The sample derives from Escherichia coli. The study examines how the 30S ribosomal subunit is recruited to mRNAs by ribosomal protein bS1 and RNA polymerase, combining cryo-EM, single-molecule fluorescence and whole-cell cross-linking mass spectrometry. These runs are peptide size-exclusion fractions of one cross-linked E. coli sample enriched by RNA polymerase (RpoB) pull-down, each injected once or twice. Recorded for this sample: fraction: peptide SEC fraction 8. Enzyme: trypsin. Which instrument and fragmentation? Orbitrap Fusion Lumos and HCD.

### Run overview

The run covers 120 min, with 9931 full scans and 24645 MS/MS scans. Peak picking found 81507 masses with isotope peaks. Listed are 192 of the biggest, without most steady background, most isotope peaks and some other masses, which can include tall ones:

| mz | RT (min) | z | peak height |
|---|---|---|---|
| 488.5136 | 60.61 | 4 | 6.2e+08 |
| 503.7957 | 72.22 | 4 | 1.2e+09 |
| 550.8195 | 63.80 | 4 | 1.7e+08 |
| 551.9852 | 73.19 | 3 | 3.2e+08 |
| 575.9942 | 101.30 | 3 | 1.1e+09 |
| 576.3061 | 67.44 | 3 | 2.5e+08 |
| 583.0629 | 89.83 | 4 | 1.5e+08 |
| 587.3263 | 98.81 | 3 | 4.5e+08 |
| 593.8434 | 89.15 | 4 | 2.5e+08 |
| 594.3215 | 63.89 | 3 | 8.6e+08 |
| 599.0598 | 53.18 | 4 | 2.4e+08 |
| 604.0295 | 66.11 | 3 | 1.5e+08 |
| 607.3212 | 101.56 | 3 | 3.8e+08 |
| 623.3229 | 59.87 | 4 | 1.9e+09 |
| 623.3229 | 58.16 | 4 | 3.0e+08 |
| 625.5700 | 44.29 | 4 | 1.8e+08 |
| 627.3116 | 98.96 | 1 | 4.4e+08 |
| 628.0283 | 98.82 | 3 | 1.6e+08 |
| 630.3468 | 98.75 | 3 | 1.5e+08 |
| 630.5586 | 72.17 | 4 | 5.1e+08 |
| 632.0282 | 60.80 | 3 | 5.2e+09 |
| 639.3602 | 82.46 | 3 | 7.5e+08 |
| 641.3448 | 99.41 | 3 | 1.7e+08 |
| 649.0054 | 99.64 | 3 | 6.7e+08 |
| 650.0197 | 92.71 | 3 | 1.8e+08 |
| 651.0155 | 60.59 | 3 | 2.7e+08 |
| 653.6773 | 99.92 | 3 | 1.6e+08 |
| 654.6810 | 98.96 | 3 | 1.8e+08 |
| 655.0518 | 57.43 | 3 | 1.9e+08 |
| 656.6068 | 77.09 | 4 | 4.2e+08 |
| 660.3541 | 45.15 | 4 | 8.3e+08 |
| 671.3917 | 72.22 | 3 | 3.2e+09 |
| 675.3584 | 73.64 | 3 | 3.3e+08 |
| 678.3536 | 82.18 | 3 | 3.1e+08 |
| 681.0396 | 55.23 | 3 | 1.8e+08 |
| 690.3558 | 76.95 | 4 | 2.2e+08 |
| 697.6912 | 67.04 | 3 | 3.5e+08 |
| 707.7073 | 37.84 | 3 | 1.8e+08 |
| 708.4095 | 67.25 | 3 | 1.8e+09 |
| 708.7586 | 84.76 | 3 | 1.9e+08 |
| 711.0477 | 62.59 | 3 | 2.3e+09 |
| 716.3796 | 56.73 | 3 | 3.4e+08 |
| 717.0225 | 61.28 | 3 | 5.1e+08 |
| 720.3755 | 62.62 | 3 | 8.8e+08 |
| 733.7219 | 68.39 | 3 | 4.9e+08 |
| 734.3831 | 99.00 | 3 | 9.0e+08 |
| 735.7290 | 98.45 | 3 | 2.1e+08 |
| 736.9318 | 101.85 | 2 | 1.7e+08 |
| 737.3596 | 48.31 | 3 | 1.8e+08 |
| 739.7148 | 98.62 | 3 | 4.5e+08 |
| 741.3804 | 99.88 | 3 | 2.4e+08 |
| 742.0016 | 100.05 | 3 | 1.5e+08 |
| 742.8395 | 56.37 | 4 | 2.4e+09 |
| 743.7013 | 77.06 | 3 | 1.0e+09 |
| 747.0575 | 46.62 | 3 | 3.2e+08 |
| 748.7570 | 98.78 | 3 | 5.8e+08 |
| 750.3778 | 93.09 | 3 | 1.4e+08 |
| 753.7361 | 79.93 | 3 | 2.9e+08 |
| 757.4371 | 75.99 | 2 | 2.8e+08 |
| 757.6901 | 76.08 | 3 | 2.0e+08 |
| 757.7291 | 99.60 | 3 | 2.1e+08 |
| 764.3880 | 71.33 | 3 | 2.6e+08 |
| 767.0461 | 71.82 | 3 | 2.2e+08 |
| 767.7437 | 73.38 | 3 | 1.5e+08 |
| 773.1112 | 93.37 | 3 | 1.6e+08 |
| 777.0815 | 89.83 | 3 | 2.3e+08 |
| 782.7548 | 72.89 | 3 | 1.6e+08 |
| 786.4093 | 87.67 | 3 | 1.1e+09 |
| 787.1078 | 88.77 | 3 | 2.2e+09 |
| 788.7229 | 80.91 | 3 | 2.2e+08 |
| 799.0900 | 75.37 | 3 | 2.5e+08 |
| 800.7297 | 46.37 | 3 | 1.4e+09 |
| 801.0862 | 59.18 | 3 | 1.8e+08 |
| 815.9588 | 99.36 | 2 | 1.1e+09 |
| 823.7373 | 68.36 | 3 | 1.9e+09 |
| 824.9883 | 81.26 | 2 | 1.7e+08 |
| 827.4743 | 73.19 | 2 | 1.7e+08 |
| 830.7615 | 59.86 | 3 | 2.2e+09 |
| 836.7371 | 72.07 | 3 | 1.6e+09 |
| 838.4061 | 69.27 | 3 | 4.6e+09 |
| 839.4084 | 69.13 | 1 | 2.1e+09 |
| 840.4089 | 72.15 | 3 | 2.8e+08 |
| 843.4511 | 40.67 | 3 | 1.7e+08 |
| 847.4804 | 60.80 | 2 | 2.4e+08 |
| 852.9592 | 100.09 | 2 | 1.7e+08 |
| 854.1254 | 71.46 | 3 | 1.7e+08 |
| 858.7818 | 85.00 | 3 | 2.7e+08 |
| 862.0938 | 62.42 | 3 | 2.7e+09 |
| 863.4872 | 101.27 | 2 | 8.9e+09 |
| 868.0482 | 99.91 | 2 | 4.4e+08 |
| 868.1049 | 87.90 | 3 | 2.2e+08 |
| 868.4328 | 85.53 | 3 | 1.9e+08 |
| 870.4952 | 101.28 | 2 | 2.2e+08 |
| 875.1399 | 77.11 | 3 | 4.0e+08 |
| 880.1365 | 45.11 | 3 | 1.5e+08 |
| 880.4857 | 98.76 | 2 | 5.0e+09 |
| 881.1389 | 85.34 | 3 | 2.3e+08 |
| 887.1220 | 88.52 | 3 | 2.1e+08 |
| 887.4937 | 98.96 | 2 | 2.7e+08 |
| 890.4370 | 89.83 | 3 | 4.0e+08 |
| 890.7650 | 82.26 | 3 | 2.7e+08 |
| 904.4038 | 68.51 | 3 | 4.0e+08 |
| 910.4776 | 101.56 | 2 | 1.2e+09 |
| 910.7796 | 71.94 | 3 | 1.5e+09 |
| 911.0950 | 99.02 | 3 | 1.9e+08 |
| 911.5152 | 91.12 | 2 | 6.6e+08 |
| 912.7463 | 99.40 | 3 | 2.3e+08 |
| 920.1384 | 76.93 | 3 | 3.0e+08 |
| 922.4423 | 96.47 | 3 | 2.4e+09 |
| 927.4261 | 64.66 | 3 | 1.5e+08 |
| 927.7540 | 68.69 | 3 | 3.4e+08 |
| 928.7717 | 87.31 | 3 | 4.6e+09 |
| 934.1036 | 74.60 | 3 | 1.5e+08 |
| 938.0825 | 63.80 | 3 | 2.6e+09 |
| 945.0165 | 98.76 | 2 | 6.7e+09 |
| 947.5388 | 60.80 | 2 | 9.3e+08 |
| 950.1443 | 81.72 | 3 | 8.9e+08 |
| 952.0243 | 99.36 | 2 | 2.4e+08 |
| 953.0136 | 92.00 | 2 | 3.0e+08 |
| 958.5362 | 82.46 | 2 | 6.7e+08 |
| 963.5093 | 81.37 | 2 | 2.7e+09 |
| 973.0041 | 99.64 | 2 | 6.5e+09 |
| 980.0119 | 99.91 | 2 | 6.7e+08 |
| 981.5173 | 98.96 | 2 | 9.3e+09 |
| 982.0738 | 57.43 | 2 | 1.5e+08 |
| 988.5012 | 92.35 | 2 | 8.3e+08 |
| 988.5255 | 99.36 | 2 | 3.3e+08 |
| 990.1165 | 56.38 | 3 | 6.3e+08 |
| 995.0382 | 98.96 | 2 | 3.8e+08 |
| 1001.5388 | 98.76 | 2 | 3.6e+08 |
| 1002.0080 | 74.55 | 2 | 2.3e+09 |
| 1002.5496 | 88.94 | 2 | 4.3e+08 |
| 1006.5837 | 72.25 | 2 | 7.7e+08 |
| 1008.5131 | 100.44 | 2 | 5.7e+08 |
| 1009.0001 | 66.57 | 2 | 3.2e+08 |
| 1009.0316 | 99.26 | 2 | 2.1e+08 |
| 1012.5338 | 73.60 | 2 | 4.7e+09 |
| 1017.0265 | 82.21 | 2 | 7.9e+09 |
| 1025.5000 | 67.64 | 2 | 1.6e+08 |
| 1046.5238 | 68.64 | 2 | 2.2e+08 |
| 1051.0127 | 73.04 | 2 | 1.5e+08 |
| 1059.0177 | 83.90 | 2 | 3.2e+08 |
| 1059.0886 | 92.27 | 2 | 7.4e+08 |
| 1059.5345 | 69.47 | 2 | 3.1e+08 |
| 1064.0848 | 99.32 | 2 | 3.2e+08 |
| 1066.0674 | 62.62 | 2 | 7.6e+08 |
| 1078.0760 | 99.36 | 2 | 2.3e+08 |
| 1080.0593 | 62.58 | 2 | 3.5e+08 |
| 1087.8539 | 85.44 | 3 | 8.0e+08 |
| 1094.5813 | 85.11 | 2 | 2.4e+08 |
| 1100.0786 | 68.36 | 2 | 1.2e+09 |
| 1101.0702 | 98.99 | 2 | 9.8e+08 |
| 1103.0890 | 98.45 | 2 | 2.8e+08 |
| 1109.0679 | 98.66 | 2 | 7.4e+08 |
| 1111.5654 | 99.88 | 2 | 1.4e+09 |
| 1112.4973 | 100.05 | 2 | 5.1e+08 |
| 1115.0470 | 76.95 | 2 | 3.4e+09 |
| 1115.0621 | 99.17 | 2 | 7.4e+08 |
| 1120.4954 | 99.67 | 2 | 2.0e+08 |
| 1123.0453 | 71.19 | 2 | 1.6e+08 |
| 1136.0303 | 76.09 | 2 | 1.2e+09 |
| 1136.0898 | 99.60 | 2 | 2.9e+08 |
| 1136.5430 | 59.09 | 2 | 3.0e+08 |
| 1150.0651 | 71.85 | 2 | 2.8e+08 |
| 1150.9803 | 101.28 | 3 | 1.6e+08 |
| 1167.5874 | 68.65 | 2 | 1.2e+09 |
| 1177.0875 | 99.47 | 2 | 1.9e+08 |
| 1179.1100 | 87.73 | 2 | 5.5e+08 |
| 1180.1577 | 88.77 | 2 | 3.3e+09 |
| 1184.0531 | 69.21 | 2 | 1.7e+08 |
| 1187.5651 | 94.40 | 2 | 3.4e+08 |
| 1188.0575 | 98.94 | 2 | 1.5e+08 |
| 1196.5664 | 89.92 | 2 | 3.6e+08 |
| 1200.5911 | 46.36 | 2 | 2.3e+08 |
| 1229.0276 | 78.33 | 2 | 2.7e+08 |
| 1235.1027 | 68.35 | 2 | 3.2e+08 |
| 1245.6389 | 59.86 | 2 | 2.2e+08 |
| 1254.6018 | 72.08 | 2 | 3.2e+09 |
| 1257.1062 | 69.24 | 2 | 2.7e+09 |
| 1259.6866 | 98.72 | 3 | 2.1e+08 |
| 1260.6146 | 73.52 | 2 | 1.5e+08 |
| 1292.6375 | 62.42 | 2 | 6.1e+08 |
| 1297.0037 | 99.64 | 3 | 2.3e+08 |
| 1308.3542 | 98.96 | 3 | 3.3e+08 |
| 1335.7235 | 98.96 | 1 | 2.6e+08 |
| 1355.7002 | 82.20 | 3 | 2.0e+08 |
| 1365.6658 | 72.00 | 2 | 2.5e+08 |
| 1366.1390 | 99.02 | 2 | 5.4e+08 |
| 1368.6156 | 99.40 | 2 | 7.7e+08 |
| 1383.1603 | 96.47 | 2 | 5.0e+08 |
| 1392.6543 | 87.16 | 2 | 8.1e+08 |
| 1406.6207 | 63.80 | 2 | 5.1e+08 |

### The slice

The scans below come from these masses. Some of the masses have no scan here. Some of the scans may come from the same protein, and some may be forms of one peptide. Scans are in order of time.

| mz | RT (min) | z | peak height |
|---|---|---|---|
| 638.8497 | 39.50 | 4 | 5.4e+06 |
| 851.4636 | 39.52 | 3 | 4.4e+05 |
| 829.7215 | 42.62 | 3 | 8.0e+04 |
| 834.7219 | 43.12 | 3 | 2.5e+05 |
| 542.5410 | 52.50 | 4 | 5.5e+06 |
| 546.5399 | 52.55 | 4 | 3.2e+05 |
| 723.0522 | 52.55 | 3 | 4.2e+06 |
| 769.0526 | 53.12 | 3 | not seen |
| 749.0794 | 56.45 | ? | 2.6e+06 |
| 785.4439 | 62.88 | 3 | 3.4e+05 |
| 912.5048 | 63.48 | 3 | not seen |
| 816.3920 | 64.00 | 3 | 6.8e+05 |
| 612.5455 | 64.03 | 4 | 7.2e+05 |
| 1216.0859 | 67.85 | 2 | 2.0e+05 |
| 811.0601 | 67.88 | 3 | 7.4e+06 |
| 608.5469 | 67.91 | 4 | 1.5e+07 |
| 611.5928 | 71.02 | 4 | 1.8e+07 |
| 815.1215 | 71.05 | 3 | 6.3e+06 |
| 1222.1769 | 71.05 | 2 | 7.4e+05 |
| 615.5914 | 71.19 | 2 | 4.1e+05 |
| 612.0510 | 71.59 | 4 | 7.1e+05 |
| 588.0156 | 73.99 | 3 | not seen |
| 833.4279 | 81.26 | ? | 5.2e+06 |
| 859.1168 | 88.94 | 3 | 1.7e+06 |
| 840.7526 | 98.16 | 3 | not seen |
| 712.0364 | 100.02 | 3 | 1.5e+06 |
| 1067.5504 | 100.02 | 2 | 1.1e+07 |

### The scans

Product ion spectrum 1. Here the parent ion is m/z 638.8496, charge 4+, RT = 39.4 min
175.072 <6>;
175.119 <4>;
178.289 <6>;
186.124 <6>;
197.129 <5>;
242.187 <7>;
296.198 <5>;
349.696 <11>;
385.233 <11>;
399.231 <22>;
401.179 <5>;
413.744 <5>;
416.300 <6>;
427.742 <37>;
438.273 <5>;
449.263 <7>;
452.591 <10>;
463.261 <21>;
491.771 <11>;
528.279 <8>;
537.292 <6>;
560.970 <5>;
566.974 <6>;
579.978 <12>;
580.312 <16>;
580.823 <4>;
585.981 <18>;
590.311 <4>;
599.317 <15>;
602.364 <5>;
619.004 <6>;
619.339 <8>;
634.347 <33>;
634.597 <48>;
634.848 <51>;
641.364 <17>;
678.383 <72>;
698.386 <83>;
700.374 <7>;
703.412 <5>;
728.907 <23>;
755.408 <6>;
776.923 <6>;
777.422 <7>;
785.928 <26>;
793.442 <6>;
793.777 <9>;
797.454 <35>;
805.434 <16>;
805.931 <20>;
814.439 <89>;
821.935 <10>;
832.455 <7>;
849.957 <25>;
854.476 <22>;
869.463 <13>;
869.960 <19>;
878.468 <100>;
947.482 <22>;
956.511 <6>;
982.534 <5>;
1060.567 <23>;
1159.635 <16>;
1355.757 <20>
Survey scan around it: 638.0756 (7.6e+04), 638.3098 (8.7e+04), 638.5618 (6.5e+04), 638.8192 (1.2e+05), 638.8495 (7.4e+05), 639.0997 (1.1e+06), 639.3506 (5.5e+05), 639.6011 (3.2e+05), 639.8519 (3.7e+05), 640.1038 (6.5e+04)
Proposed peptides:
1. SSGKPAIGVGAGNTPVVIDETADIKR	99%
Source protein: Bifunctional aldehyde-alcohol dehydrogenase AdhE (adhE, P0A9Q8)
Assignments: 878.468 y17²⁺, 814.439 y15²⁺, 698.386 b8, 678.383 y12²⁺, 634.848 precursor-NH3⁴⁺ iso1, 634.597 precursor-NH3⁴⁺, 427.742 b10²⁺, 797.454 b9, 634.347 precursor-H2O⁴⁺, 785.928 y14²⁺, 849.957 y16²⁺, 728.907 y13²⁺, 1060.567 y9, 854.476 b10, 399.231 b9²⁺, 947.482 y8, 463.261 b11²⁺, 1355.757 y12, 805.931 y15-NH3²⁺, 869.960 y17-NH3²⁺, 585.981 y17³⁺, 641.364 b7, 805.434 y15-H2O²⁺, 1159.635 y10, 599.317 b14²⁺, 869.463 y17-H2O²⁺, 491.771 b12²⁺, 349.696 b8²⁺, 452.591 y12³⁺, 793.777 y24³⁺ iso1, 528.279 b6, 619.339 y18³⁺ iso1, 832.455 y7, 242.187 internal IK, 777.422 y14-NH3²⁺, 186.124 internal GK, 416.300 y3, 619.004 y18³⁺, 175.072 b2, 793.442 y24³⁺, 566.974 y16³⁺, 776.923 y14-H2O²⁺, 956.511 y19²⁺, 296.198 internal PVV, 602.364 y5, 197.129 internal PV, 438.273 internal PAIGV, 703.412 y6, 982.534 b12, 590.311 b14-H2O²⁺, 175.119 y1

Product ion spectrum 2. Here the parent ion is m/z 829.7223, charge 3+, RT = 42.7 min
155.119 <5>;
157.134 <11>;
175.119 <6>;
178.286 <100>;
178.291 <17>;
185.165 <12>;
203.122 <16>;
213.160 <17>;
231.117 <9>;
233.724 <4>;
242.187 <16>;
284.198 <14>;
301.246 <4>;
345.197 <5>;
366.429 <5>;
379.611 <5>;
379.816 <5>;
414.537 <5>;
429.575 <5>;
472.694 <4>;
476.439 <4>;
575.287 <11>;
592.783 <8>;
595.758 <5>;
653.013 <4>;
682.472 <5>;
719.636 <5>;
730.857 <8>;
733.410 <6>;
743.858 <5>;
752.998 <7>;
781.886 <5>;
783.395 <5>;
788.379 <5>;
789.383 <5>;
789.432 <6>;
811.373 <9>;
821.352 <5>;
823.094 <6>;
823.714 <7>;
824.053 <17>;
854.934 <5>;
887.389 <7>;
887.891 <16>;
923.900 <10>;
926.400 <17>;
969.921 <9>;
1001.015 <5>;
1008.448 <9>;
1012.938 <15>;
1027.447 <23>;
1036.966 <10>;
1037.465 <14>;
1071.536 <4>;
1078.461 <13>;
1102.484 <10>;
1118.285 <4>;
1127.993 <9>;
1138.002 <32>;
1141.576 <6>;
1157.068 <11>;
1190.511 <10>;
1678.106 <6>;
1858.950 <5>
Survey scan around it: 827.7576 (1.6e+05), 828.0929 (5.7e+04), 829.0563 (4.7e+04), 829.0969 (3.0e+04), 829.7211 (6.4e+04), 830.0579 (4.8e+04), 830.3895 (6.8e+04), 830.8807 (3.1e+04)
Proposed peptides:
1. LVAMGGIGHTSC[+57.0215]LYTDQDN[-17.0265]QPAR	25%
2. LVAMGGIGHTSC[+57.0215]LYTDQ[-17.0265]DNQPAR	5%
3. LVAMGGIGHTSC[+57.0215]LYTDQDNQ[-17.0265]PAR	5%
4. anything else	65%
The site of the modification is ambiguous.
Source protein: Bifunctional aldehyde-alcohol dehydrogenase AdhE (adhE, P0A9Q8), if the peptide is right
Assignments (best match): 1138.002 y21²⁺, 1027.447 y9, 213.160 b2, 926.400 y8, 824.053 precursor-NH3³⁺, 1037.465 y19²⁺ iso1, 284.198 b3, 185.165 a2, 1102.484 y20²⁺, 1036.966 y19²⁺, 1190.511 y10, 1008.448 y18²⁺, 811.373 y7, 730.857 b14²⁺, 592.783 b12²⁺, 823.714 precursor-H2O³⁺, 175.119 y1, 595.758 y10²⁺

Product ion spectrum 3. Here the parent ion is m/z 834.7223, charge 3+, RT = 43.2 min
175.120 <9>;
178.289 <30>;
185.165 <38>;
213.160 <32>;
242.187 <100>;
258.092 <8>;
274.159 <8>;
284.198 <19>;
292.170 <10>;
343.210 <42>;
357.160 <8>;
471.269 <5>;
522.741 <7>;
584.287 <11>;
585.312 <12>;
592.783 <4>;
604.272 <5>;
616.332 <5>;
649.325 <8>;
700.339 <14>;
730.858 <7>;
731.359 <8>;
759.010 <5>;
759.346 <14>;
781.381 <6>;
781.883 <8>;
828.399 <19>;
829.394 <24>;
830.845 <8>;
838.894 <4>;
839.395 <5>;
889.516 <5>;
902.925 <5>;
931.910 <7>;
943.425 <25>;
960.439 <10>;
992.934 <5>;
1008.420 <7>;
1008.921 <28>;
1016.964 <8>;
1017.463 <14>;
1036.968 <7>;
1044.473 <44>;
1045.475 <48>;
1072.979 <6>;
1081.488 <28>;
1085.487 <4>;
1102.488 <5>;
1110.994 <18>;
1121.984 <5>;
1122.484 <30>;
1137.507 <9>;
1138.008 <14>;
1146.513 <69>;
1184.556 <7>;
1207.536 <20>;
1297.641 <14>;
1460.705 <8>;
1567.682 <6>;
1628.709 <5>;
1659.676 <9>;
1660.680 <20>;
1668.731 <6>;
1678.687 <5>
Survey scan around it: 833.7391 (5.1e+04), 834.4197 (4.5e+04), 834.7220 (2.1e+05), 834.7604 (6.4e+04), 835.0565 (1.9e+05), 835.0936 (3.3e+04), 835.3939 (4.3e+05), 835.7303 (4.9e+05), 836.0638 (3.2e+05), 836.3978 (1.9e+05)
Proposed peptides: none found

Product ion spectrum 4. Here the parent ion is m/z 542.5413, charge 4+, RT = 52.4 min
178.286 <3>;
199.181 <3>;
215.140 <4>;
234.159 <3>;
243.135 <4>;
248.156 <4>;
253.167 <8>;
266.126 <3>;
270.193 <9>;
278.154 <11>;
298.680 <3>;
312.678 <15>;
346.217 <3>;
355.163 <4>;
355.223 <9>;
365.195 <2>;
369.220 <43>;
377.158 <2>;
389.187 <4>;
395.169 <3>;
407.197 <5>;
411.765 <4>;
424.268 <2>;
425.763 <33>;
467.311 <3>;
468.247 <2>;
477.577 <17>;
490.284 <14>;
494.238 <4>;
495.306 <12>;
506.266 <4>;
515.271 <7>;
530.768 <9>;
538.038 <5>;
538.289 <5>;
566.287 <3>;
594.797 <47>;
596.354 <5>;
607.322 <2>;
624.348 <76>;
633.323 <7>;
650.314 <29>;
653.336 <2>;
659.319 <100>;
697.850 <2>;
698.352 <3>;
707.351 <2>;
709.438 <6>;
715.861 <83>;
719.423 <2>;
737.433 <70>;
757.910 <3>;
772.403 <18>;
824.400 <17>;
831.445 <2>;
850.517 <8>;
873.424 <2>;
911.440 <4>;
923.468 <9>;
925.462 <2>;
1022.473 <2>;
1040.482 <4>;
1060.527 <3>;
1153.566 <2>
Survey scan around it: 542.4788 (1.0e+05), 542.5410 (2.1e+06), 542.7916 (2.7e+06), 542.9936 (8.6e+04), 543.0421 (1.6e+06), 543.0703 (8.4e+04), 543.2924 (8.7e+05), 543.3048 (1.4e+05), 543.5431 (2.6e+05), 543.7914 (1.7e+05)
Proposed peptides:
1. LRPGAELLEGAHVGNFVEMK	99%
Source protein: Bifunctional protein GlmU (glmU, P0ACC8)
Assignments: 659.319 y12²⁺, 715.861 y13²⁺, 624.348 b6, 737.433 b7, 594.797 y11²⁺, 369.220 b7²⁺, 425.763 b8²⁺, 650.314 y12-H2O²⁺, 772.403 y14²⁺, 824.400 y7, 477.577 y13³⁺, 312.678 b6²⁺, 490.284 b9²⁺, 495.306 b5, 278.154 y2, 270.193 b2, 923.468 y8, 530.768 y9²⁺, 850.517 b8, 253.167 b2-NH3, 515.271 y14³⁺, 633.323 y18³⁺, 709.438 a7, 538.289 precursor-NH3⁴⁺, 407.197 y3, 596.354 a6, 538.038 precursor-H2O⁴⁺, 243.135 internal EL, 355.163 internal PGAE, 248.156 b5²⁺, 215.140 internal EL-CO, 389.187 y3-H2O, 506.266 y4, 1060.527 y9, 757.910 b15²⁺, 566.287 y10²⁺, 266.126 internal GAH, 395.169 internal EGAH, 467.311 a5, 607.322 b6-NH3, 653.336 y5, 424.268 b4, 719.423 b7-H2O, 831.445 b16²⁺, 707.351 y13-NH3²⁺, 468.247 internal PGAEL, 365.195 internal GAHV

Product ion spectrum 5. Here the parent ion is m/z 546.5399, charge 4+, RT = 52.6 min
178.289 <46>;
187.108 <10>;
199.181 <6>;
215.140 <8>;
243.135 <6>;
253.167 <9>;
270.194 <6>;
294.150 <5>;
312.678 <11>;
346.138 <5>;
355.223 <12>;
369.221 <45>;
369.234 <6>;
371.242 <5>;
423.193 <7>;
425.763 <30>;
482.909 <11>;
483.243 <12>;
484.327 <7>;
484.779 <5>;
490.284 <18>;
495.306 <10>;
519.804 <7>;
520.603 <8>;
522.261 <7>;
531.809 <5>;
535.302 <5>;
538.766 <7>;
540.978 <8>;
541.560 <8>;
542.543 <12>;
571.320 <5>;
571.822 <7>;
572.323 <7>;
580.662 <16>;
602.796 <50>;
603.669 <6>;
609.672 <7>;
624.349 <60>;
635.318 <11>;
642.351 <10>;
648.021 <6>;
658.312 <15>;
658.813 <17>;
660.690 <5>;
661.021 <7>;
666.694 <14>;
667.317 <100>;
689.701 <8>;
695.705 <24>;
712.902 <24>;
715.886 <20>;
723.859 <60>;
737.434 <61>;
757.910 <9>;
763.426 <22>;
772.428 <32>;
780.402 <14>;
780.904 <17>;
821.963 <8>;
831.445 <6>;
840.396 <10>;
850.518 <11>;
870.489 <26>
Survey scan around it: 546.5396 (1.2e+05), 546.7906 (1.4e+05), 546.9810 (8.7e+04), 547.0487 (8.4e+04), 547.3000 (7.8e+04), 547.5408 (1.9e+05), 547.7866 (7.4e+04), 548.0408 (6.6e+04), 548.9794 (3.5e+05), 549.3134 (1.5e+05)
Relative to scan 4, the neutral mass is about 15.99 Da heavier. Shared peaks include that scan's b6²⁺, b7, b7²⁺, b8, b8²⁺, b9²⁺, b15²⁺ and b16²⁺. Moved by the same mass, divided by the ion's charge: scan 4's y2 to 294.150, y3 to 423.193, y4 to 522.261, y7 to 840.396, y9²⁺ to 538.766.
Proposed peptides:
1. LRPGAELLEGAHVGNFVEM[+15.9949]K	99%
Source protein: Bifunctional protein GlmU (glmU, P0ACC8)
Assignments: 667.317 y12²⁺, 737.434 b7, 624.349 b6, 723.859 y13²⁺, 602.796 y11²⁺, 369.221 b7²⁺, 425.763 b8²⁺, 490.284 b9²⁺, 780.904 y14²⁺ iso1, 658.813 y12-H2O²⁺ iso1, 658.312 y12-H2O²⁺, 780.402 y14²⁺, 483.243 y13³⁺ iso1, 312.678 b6²⁺, 850.518 b8, 635.318 y12-CH4SO²⁺, 482.909 y13³⁺, 840.396 y7, 495.306 b5, 253.167 b2-NH3, 757.910 b15²⁺, 215.140 internal EL-CO, 520.603 y14³⁺, 522.261 y4, 538.766 y9²⁺, 423.193 y3, 270.194 b2, 243.135 internal EL, 831.445 b16²⁺, 294.150 y2

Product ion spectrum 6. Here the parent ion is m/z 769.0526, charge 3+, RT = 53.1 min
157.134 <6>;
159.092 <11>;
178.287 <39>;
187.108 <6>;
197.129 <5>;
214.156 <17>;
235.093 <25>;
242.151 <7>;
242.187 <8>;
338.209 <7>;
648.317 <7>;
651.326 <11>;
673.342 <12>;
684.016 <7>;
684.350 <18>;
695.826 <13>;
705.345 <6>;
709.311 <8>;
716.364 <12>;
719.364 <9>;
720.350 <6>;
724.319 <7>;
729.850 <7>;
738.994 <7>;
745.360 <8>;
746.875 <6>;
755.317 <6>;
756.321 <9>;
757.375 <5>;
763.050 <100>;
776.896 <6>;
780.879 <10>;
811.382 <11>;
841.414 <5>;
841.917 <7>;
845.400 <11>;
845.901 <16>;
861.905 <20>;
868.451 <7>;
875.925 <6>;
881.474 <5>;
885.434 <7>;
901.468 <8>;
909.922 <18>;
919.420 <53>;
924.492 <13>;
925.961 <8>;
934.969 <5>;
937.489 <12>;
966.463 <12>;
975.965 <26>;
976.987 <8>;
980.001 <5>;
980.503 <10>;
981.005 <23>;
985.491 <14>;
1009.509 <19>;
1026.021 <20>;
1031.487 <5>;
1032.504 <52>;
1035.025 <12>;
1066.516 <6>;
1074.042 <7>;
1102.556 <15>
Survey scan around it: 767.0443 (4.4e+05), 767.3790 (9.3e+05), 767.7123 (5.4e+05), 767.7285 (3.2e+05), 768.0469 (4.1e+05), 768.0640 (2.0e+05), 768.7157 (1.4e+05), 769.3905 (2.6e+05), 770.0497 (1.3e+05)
Proposed peptides:
1. QILLDTYYGRDYVEGETAAK	90%
Source protein: Bifunctional aldehyde-alcohol dehydrogenase AdhE (adhE, P0A9Q8)
Assignments: 763.050 precursor-H2O³⁺, 919.420 y16²⁺, 1032.504 y18²⁺, 975.965 y17²⁺, 861.905 y15²⁺, 214.156 a2, 811.382 y14²⁺, 729.850 y13²⁺, 885.434 b15-NH3²⁺, 648.317 y12²⁺, 242.151 b2, 338.209 b3-NH3, 187.108 y4-NH3²⁺, 705.345 y7

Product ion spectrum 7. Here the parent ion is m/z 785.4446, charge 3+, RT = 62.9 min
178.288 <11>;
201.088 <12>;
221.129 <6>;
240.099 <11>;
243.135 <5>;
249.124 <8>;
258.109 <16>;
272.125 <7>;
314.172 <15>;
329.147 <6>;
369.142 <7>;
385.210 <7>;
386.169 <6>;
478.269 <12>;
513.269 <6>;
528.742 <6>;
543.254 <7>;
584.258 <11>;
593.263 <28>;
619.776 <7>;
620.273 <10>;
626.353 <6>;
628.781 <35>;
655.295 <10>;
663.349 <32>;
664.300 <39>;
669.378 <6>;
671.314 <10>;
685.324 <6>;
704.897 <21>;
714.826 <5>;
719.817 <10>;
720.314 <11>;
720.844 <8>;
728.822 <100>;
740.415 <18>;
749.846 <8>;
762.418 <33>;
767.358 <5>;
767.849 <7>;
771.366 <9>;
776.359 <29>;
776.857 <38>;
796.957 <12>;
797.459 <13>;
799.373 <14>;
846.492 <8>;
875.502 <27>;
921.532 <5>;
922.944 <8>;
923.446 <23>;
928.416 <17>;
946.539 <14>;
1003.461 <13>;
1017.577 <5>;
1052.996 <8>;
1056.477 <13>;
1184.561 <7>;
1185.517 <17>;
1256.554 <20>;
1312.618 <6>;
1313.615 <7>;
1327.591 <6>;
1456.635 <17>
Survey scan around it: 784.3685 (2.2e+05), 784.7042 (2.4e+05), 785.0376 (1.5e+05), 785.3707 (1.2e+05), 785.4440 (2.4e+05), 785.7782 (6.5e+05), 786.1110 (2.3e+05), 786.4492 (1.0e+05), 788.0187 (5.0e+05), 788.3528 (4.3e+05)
Proposed peptides:
1. AVQDVILKN[+0.9840]GALNAAIVGQPAYK	75%
2. AVQDVILKNGALN[+0.9840]AAIVGQPAYK	10%
3. anything else	15%
The site of the modification is ambiguous.
Source protein: Bifunctional aldehyde-alcohol dehydrogenase AdhE (adhE, P0A9Q8)
Assignments (best match): 762.418 y7, 663.349 y6, 875.502 y8, 704.897 b14²⁺, 740.415 b15²⁺, 946.539 y9, 797.459 b16²⁺ iso1, 478.269 y4, 796.957 b16²⁺, 846.492 b17²⁺, 513.269 b5, 626.353 b6, 669.378 b13²⁺, 1017.577 y10, 921.532 y18²⁺

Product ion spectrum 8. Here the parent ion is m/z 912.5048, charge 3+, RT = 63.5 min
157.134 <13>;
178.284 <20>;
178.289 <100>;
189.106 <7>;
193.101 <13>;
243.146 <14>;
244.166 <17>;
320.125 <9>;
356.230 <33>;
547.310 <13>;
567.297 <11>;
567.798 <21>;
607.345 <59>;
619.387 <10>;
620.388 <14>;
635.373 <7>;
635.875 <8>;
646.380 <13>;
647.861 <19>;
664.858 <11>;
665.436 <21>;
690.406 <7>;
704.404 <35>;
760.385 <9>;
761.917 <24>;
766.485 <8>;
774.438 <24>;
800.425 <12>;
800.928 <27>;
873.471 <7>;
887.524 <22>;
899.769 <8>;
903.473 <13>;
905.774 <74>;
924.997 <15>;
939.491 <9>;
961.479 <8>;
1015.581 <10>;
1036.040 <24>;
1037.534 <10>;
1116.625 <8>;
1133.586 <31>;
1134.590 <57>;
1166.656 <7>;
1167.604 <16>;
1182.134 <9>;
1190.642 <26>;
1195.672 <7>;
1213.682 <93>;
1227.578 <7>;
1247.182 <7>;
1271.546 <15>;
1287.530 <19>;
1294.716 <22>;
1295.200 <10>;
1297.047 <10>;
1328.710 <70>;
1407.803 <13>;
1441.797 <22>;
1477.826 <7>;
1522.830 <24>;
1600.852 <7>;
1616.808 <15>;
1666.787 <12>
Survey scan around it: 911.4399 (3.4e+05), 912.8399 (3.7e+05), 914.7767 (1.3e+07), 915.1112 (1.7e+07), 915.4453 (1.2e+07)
Proposed peptides:
1. NKIPLVTTGGAGGQIDPTQIQVTDLAK	99%
Source protein: tRNA threonylcarbamoyladenosine dehydratase (tcdA, Q46927)
Assignments: 1213.682 y11, 1328.710 y12, 607.345 y11²⁺, 704.404 b15²⁺, 356.230 b3, 1190.642 y24²⁺, 774.438 y7, 761.917 b16²⁺, 1036.040 y21²⁺, 1522.830 b16, 1441.797 y13, 1294.716 b14, 887.524 y8, 665.436 b6, 647.861 b14²⁺, 924.997 b19²⁺, 243.146 b2, 646.380 y6, 547.310 y5, 1407.803 b15, 664.858 y12²⁺, 1015.581 y9, 1295.200 b26²⁺, 1182.134 y24-NH3²⁺, 1116.625 y10, 766.485 b7, 1247.182 y25²⁺, 1166.656 b13, 1195.672 y11-H2O

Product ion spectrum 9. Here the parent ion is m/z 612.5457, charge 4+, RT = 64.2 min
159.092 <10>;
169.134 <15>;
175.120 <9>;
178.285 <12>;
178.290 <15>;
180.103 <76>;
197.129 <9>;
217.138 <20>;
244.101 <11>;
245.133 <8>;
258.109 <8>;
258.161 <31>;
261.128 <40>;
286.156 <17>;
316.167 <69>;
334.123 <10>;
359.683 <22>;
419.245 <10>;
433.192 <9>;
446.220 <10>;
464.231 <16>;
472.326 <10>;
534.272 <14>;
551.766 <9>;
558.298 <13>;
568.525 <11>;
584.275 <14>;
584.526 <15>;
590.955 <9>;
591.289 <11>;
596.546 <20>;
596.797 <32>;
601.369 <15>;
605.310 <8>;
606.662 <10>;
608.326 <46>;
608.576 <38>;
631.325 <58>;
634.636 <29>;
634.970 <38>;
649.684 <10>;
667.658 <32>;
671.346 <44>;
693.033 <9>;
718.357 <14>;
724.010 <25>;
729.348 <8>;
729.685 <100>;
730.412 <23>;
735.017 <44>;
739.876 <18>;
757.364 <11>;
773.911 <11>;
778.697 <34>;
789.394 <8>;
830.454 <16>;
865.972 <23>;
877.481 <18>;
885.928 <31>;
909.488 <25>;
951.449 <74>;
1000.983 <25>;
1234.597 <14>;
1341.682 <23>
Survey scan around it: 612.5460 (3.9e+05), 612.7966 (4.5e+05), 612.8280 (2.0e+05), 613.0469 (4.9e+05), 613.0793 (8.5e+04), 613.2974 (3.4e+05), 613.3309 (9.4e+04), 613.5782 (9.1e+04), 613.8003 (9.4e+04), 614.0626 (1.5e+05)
Proposed peptides:
1. IM[+15.9949]WVMYEHPETHFEELALR	99%
Source protein: Bifunctional aldehyde-alcohol dehydrogenase AdhE (adhE, P0A9Q8)
Assignments: 729.685 y17³⁺, 951.449 y15²⁺, 671.346 y11²⁺, 261.128 b2, 634.970 y15³⁺ iso1, 778.697 y18³⁺, 596.797 precursor-CH4SO⁴⁺ iso1, 667.658 y16³⁺, 885.928 y14²⁺, 634.636 y15³⁺, 1000.983 y16²⁺, 1341.682 y11, 730.412 y6, 596.546 precursor-CH4SO⁴⁺, 739.876 y12²⁺, 877.481 y7, 584.526 y18⁴⁺ iso1, 601.369 y5, 584.275 y18⁴⁺, 558.298 y9²⁺, 591.289 y14³⁺ iso1, 472.326 y4, 159.092 W immonium, 197.129 b2-CH4SO, 175.120 y1, 433.192 internal M[+15.9949]WV, 590.955 y14³⁺

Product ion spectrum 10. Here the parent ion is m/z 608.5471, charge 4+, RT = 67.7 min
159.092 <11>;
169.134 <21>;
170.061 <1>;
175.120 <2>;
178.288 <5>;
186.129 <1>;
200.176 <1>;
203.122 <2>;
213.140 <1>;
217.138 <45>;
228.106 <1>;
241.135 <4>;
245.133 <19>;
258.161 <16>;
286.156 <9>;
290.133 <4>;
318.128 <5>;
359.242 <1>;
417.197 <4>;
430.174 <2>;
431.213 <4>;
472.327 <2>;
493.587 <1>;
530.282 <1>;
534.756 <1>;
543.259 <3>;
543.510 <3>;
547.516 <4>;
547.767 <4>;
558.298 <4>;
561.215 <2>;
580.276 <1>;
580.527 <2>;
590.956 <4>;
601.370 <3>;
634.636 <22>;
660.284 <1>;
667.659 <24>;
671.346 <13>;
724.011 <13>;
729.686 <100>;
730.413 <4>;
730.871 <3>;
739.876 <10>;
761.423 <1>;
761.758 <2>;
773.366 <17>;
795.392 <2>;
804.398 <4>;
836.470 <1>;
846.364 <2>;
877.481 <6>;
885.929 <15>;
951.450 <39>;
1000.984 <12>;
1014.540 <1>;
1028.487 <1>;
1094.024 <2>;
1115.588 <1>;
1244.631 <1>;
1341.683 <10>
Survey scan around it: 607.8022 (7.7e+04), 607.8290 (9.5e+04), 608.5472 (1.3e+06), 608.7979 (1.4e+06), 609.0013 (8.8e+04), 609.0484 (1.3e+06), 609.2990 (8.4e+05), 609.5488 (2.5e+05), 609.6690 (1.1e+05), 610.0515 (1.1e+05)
Compared with scan 9, the neutral mass is about 15.99 Da lighter. The peaks in common include scan 9's y12²⁺, y14²⁺, y14³⁺, y15²⁺, y15³⁺, y16²⁺, y16³⁺ and y17³⁺. Shifted by that mass, divided by the ion's charge: scan 9's b2 to 245.133, y18³⁺ to 773.366, y18⁴⁺ to 580.276.
Proposed peptides:
1. IMWVMYEHPETHFEELALR	99%
Source protein: Bifunctional aldehyde-alcohol dehydrogenase AdhE (adhE, P0A9Q8)
Assignments: 729.686 y17³⁺, 217.138 a2, 951.450 y15²⁺, 667.659 y16³⁺, 634.636 y15³⁺, 245.133 b2, 773.366 y18³⁺, 258.161 internal WV-CO, 885.929 y14²⁺, 671.346 y11²⁺, 1000.984 y16²⁺, 159.092 W immonium, 1341.683 y11, 739.876 y12²⁺, 286.156 internal WV, 877.481 y7, 318.128 internal MW, 804.398 y13²⁺, 590.956 y14³⁺, 431.213 b3, 290.133 internal MW-CO, 547.767 y17⁴⁺ iso1, 558.298 y9²⁺, 417.197 internal MWV, 730.413 y6, 547.516 y17⁴⁺, 601.370 y5, 730.871 y12-H2O²⁺, 561.215 internal MYEH, 580.527 y18⁴⁺ iso1, 795.392 y13-H2O²⁺, 430.174 internal YEH, 472.327 y4, 1094.024 y17²⁺, 175.120 y1, 1014.540 y8, 580.276 y18⁴⁺, 1115.588 y9, 530.282 b4, 359.242 y3, 493.587 y12³⁺, 1244.631 y10

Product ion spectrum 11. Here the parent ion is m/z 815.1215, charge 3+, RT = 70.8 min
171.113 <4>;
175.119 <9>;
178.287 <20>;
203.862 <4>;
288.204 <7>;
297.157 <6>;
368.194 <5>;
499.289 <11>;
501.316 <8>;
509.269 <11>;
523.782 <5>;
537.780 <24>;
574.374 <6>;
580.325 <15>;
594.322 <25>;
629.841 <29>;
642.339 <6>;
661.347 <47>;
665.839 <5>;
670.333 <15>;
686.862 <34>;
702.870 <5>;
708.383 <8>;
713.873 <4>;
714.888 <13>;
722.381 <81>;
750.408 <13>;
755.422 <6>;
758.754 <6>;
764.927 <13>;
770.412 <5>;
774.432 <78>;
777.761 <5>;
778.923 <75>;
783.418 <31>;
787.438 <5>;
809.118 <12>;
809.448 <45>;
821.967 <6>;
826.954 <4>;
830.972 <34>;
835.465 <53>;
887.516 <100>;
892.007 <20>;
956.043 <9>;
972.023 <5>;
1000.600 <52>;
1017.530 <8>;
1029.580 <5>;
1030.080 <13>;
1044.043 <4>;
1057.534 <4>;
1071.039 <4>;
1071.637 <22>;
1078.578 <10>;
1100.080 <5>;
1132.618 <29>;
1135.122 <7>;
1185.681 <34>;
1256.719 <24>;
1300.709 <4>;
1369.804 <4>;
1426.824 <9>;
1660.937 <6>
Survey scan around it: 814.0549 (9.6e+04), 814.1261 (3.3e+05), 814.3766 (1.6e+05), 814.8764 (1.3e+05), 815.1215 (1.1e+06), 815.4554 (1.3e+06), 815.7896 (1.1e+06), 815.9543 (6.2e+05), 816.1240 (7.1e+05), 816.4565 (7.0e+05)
Proposed peptides:
1. LGSQFHIPHGLANALLIC[+57.0215]NVIR	99%
Source protein: Bifunctional aldehyde-alcohol dehydrogenase AdhE (adhE, P0A9Q8)
Assignments: 887.516 y7, 722.381 b14²⁺, 774.432 y6, 778.923 b15²⁺, 835.465 b16²⁺, 1000.600 y8, 661.347 y5, 809.448 precursor-NH3³⁺, 830.972 y15²⁺, 686.862 b13²⁺, 1185.681 y10, 783.418 b7, 629.841 b12²⁺, 594.322 b11²⁺, 537.780 b10²⁺, 1256.719 y11, 1071.637 y9, 892.007 b17²⁺, 670.333 b6, 809.118 precursor-H2O³⁺, 509.269 b9²⁺, 1078.578 b20²⁺, 175.119 y1, 956.043 y17²⁺, 1426.824 y13, 501.316 y4, 1017.530 b9, 288.204 y2, 1135.122 b21²⁺, 1660.937 y15, 755.422 a7, 642.339 a6, 368.194 b4-H2O, 770.412 b15-NH3²⁺, 1029.580 y18²⁺, 972.023 b18²⁺, 826.954 b16-NH3²⁺, 1369.804 y12, 171.113 b2, 713.873 b14-NH3²⁺, 1057.534 b10-NH3

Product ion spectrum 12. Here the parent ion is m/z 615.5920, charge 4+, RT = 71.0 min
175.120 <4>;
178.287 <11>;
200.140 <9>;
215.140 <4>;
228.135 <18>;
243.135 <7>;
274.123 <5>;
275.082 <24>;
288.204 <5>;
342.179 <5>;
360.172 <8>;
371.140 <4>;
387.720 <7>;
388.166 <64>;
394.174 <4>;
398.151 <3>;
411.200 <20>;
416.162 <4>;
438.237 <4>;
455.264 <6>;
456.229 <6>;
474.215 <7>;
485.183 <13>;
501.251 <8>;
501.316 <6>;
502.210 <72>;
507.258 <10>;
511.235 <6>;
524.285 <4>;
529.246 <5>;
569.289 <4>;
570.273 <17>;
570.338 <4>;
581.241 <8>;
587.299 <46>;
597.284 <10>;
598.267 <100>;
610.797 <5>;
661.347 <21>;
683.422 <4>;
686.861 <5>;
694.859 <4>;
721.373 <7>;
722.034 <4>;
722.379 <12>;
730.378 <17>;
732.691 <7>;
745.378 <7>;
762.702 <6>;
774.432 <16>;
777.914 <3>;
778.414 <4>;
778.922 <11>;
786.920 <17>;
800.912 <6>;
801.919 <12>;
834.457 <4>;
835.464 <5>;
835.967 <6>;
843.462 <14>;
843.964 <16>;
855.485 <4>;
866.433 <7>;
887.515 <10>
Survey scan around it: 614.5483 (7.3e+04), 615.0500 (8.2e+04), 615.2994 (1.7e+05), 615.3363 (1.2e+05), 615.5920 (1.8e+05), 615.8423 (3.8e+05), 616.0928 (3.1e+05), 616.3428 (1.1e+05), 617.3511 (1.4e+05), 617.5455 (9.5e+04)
Proposed peptides:
1. LGSQFHIPH[+15.9949]GLANALLIC[+57.0215]NVIR	15%
2. LGSQFH[+15.9949]IPHGLANALLIC[+57.0215]NVIR	15%
3. LGSQFHIP[+15.9949]HGLANALLIC[+57.0215]NVIR	10%
4. anything else	60%
The site of the modification is ambiguous.
Source protein: Bifunctional aldehyde-alcohol dehydrogenase AdhE (adhE, P0A9Q8), if the peptide is right
Assignments (best match): 661.347 y5, 730.378 b14²⁺, 786.920 b15²⁺, 843.964 b16²⁺ iso1, 774.432 y6, 843.462 b16²⁺, 887.515 y7, 721.373 b14-H2O²⁺, 387.720 y6²⁺, 501.316 y4, 288.204 y2, 694.859 b13²⁺, 834.457 b16-H2O²⁺, 778.414 b15-NH3²⁺, 175.120 y1, 777.914 b15-H2O²⁺

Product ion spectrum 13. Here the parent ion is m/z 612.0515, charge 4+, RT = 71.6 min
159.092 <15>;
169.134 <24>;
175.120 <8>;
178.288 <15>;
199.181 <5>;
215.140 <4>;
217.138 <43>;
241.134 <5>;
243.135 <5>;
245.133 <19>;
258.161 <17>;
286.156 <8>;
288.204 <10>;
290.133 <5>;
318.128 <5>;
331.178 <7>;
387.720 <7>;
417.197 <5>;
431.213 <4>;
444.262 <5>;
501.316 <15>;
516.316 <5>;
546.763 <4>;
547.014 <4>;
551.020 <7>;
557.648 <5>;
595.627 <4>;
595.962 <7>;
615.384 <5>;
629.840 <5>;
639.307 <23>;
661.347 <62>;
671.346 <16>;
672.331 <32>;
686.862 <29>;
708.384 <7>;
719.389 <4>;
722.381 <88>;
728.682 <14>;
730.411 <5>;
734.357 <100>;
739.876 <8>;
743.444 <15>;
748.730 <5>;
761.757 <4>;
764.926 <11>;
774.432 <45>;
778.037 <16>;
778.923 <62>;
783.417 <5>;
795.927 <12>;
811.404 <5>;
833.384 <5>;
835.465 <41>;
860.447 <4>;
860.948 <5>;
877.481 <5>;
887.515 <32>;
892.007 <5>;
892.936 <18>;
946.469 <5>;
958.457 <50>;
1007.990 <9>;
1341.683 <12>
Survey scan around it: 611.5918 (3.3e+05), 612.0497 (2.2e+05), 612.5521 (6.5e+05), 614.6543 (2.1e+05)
Against scan 10, the neutral mass is about 14.02 Da heavier. Shared peaks include scan 10's b2, b3, y1, y6, y7, y11, y11²⁺ and y12²⁺. Shifted by that mass, divided by the ion's charge: that scan's y13²⁺ to 811.404, y14²⁺ to 892.936, y14³⁺ to 595.627, y15²⁺ to 958.457, y15³⁺ to 639.307.
Proposed peptides:
1. IMWVMYE[+14.0157]HPETHFEELALR	90%
Source protein: Bifunctional aldehyde-alcohol dehydrogenase AdhE (adhE, P0A9Q8)
Assignments: 734.357 y17³⁺, 958.457 y15²⁺, 217.138 a2, 672.331 y16³⁺, 639.307 y15³⁺, 245.133 b2, 892.936 y14²⁺, 778.037 y18³⁺, 671.346 y11²⁺, 159.092 W immonium, 1341.683 y11, 288.204 y2, 1007.990 y16²⁺, 739.876 y12²⁺, 175.120 y1, 551.020 y17⁴⁺, 595.962 y14³⁺ iso1, 877.481 y7, 417.197 internal MWV, 811.404 y13²⁺, 730.411 y6, 595.627 y14³⁺, 860.447 y7-NH3, 431.213 b3

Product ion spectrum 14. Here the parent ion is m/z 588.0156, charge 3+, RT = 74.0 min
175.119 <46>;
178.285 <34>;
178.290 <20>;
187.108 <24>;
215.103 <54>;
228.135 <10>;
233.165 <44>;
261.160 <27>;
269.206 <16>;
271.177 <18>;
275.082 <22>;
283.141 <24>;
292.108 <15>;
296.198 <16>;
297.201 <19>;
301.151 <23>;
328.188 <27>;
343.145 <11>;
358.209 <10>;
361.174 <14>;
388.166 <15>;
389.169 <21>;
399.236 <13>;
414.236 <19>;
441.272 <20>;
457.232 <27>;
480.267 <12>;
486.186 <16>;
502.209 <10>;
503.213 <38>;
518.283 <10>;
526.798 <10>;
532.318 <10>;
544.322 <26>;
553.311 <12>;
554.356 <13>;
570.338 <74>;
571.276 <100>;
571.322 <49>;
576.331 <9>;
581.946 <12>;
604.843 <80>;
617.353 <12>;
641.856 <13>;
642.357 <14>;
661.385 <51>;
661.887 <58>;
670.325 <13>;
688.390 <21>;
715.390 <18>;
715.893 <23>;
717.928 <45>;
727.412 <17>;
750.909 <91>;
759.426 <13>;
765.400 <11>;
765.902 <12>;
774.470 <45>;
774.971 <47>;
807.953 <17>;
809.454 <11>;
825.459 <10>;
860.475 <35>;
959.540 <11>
Proposed peptides:
1. AE[+14.0157]LLLGVNIDHIATLR	90%
Source protein: Pyridoxine 5'-phosphate synthase (pdxJ, P0A795)
Assignments: 604.843 y11²⁺, 661.887 y12²⁺ iso1, 215.103 b2, 661.385 y12²⁺, 774.971 y14²⁺ iso1, 175.119 y1, 774.470 y14²⁺, 717.928 y13²⁺, 328.188 b3, 187.108 a2, 441.272 b4, 271.177 y2-NH3, 554.356 b5, 825.459 y7, 526.798 y9²⁺, 518.283 y9-NH3²⁺, 576.331 y10²⁺

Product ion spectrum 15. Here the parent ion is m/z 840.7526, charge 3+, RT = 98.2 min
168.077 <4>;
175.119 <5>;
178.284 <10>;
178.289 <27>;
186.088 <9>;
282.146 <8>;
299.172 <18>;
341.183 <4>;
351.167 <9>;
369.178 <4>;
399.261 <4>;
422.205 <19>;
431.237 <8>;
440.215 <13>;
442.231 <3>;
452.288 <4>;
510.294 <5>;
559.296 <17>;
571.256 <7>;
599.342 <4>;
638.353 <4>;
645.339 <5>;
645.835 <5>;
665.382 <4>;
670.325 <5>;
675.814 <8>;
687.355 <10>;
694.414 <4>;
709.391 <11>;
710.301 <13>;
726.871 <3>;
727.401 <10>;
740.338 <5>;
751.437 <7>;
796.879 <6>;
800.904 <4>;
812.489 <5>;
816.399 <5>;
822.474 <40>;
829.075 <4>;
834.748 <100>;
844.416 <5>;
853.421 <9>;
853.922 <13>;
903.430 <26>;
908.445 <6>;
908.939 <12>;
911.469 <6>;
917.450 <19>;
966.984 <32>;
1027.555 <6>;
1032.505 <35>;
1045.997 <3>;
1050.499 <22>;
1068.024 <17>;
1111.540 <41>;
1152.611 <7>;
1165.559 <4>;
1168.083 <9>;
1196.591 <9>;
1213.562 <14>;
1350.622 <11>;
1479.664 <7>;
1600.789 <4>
Proposed peptides:
1. QGLSAMVQLLEHYFSEQGAGQAR	99%
Source protein: Uncharacterized protein YbjD (ybjD, P75828)
Assignments: 834.748 precursor-H2O³⁺, 1111.540 y20²⁺, 1032.505 y18²⁺, 966.984 y17²⁺, 903.430 y9, 1050.499 y10, 917.450 b16²⁺, 299.172 b3, 1068.024 y19²⁺, 559.296 y6, 1213.562 y11, 440.215 b5-NH3, 853.922 y15²⁺ iso1, 908.939 b16-NH3²⁺, 1350.622 y12, 687.355 b7, 1196.591 y22²⁺, 186.088 b2, 853.421 y15²⁺, 1168.083 y21²⁺, 282.146 b3-NH3, 431.237 y4, 675.814 y12²⁺, 1479.664 y13, 1152.611 b11-H2O, 571.256 b6-NH3, 908.445 b16-H2O²⁺, 796.879 y14²⁺, 911.469 b9-NH3, 844.416 b15-NH3²⁺, 740.338 y13²⁺, 670.325 b7-NH3, 816.399 y8, 175.119 y1, 645.835 b12-NH3²⁺, 645.339 b12-H2O²⁺, 369.178 b4-NH3, 800.904 b14-NH3²⁺, 1600.789 b14-NH3, 168.077 b2-H2O, 726.871 b13-H2O²⁺

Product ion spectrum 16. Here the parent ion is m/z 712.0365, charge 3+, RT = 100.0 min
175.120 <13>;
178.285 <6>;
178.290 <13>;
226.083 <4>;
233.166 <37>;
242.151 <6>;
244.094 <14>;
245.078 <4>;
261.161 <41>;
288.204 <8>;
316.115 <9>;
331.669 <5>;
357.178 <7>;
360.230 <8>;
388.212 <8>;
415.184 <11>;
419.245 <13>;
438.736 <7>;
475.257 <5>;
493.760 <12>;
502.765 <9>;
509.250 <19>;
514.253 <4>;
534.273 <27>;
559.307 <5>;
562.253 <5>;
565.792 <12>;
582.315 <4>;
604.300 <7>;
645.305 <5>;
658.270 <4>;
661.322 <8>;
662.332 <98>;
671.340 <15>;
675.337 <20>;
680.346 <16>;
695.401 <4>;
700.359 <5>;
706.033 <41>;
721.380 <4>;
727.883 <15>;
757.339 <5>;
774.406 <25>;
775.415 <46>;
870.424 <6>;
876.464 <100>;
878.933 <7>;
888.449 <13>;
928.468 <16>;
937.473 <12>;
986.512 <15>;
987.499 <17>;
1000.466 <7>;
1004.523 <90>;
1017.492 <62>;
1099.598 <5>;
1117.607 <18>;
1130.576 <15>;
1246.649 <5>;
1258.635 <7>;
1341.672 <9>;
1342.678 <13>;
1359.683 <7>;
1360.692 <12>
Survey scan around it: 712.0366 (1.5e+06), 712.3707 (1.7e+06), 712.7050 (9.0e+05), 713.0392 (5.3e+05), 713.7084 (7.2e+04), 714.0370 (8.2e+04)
Proposed peptides:
1. IFVDEAVNELQTIQDMLR	99%
Source protein: Ribosomal protein uL3 glutamine methyltransferase (prmB, P39199)
Assignments: 876.464 y7, 662.332 y5, 1004.523 y8, 1017.492 b9, 775.415 y6, 261.161 b2, 706.033 precursor-H2O³⁺, 233.166 a2, 534.273 y4, 774.406 b7, 675.337 b6, 1117.607 y9, 987.499 y8-NH3, 928.468 y16-H2O²⁺, 1130.576 b10, 986.512 y8-H2O, 244.094 internal NE, 419.245 y3, 175.120 y1, 888.449 b8, 1342.678 b12-H2O iso1, 493.760 y8-H2O²⁺, 1360.692 y11, 937.473 y16²⁺, 415.184 internal VDEA, 502.765 y8²⁺, 316.115 internal DEA, 1341.672 b12-H2O, 388.212 y6²⁺, 360.230 b3, 288.204 y2, 438.736 y7²⁺, 1359.683 b12, 1258.635 b11, 878.933 y15-H2O²⁺, 1000.466 b9-NH3, 604.300 b5, 357.178 internal NEL, 242.151 internal LQ, 1099.598 y9-H2O, 1246.649 y10, 331.669 y5²⁺, 559.307 y9²⁺, 645.305 y5-NH3, 475.257 b4, 721.380 y12-H2O²⁺, 226.083 internal NE-H2O, 245.078 internal DE

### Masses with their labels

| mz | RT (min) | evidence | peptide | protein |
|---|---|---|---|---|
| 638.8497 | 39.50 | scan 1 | SSGKPAIGVGAGNTPVVIDETADIKR | adhE |
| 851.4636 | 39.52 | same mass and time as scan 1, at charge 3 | SSGKPAIGVGAGNTPVVIDETADIKR | adhE |
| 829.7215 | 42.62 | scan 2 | LVAMGGIGHTSC[+57.0215]LYTDQDN[-17.0265]QPAR (only a guess) | adhE, if the peptide is right |
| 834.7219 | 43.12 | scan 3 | unknown | - |
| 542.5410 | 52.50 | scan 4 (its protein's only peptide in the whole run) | LRPGAELLEGAHVGNFVEMK | glmU (rests on one peptide) |
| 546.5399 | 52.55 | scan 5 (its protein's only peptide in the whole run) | LRPGAELLEGAHVGNFVEM[+15.9949]K | glmU (rests on one peptide) |
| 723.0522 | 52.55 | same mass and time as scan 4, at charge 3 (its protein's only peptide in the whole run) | LRPGAELLEGAHVGNFVEMK | glmU (rests on one peptide) |
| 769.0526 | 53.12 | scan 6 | QILLDTYYGRDYVEGETAAK | adhE |
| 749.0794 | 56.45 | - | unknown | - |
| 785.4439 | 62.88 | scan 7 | AVQDVILKN[+0.9840]GALNAAIVGQPAYK (site uncertain) | adhE |
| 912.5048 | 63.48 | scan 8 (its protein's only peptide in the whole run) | NKIPLVTTGGAGGQIDPTQIQVTDLAK | tcdA (rests on one peptide) |
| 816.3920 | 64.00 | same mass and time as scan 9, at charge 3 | IM[+15.9949]WVMYEHPETHFEELALR | adhE |
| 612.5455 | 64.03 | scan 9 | IM[+15.9949]WVMYEHPETHFEELALR | adhE |
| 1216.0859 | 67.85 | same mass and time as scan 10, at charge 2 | IMWVMYEHPETHFEELALR | adhE |
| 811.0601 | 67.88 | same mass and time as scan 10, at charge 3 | IMWVMYEHPETHFEELALR | adhE |
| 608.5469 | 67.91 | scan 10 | IMWVMYEHPETHFEELALR | adhE |
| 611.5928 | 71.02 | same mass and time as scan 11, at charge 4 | LGSQFHIPHGLANALLIC[+57.0215]NVIR | adhE |
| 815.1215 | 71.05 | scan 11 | LGSQFHIPHGLANALLIC[+57.0215]NVIR | adhE |
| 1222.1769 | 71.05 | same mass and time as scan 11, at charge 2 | LGSQFHIPHGLANALLIC[+57.0215]NVIR | adhE |
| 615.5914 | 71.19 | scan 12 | LGSQFHIPH[+15.9949]GLANALLIC[+57.0215]NVIR (only a guess) | adhE, if the peptide is right |
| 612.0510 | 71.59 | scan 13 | IMWVMYE[+14.0157]HPETHFEELALR | adhE |
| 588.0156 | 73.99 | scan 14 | AE[+14.0157]LLLGVNIDHIATLR | pdxJ |
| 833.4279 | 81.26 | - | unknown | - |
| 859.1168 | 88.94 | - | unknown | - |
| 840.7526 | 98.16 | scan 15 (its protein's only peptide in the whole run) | QGLSAMVQLLEHYFSEQGAGQAR | ybjD (rests on one peptide) |
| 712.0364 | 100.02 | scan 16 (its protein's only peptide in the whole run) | IFVDEAVNELQTIQDMLR | prmB (rests on one peptide) |
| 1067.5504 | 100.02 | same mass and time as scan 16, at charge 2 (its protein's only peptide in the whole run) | IFVDEAVNELQTIQDMLR | prmB (rests on one peptide) |

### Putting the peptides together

- Scans 1, 6, 7, 9, 10, 11 and 13: 5 peptides of Bifunctional aldehyde-alcohol dehydrogenase AdhE (adhE, P0A9Q8). These scans cover residues 204-229, 281-303, 554-572, 729-750 and 856-875 of its 891 residues. Scans 2 and 12 may belong here too.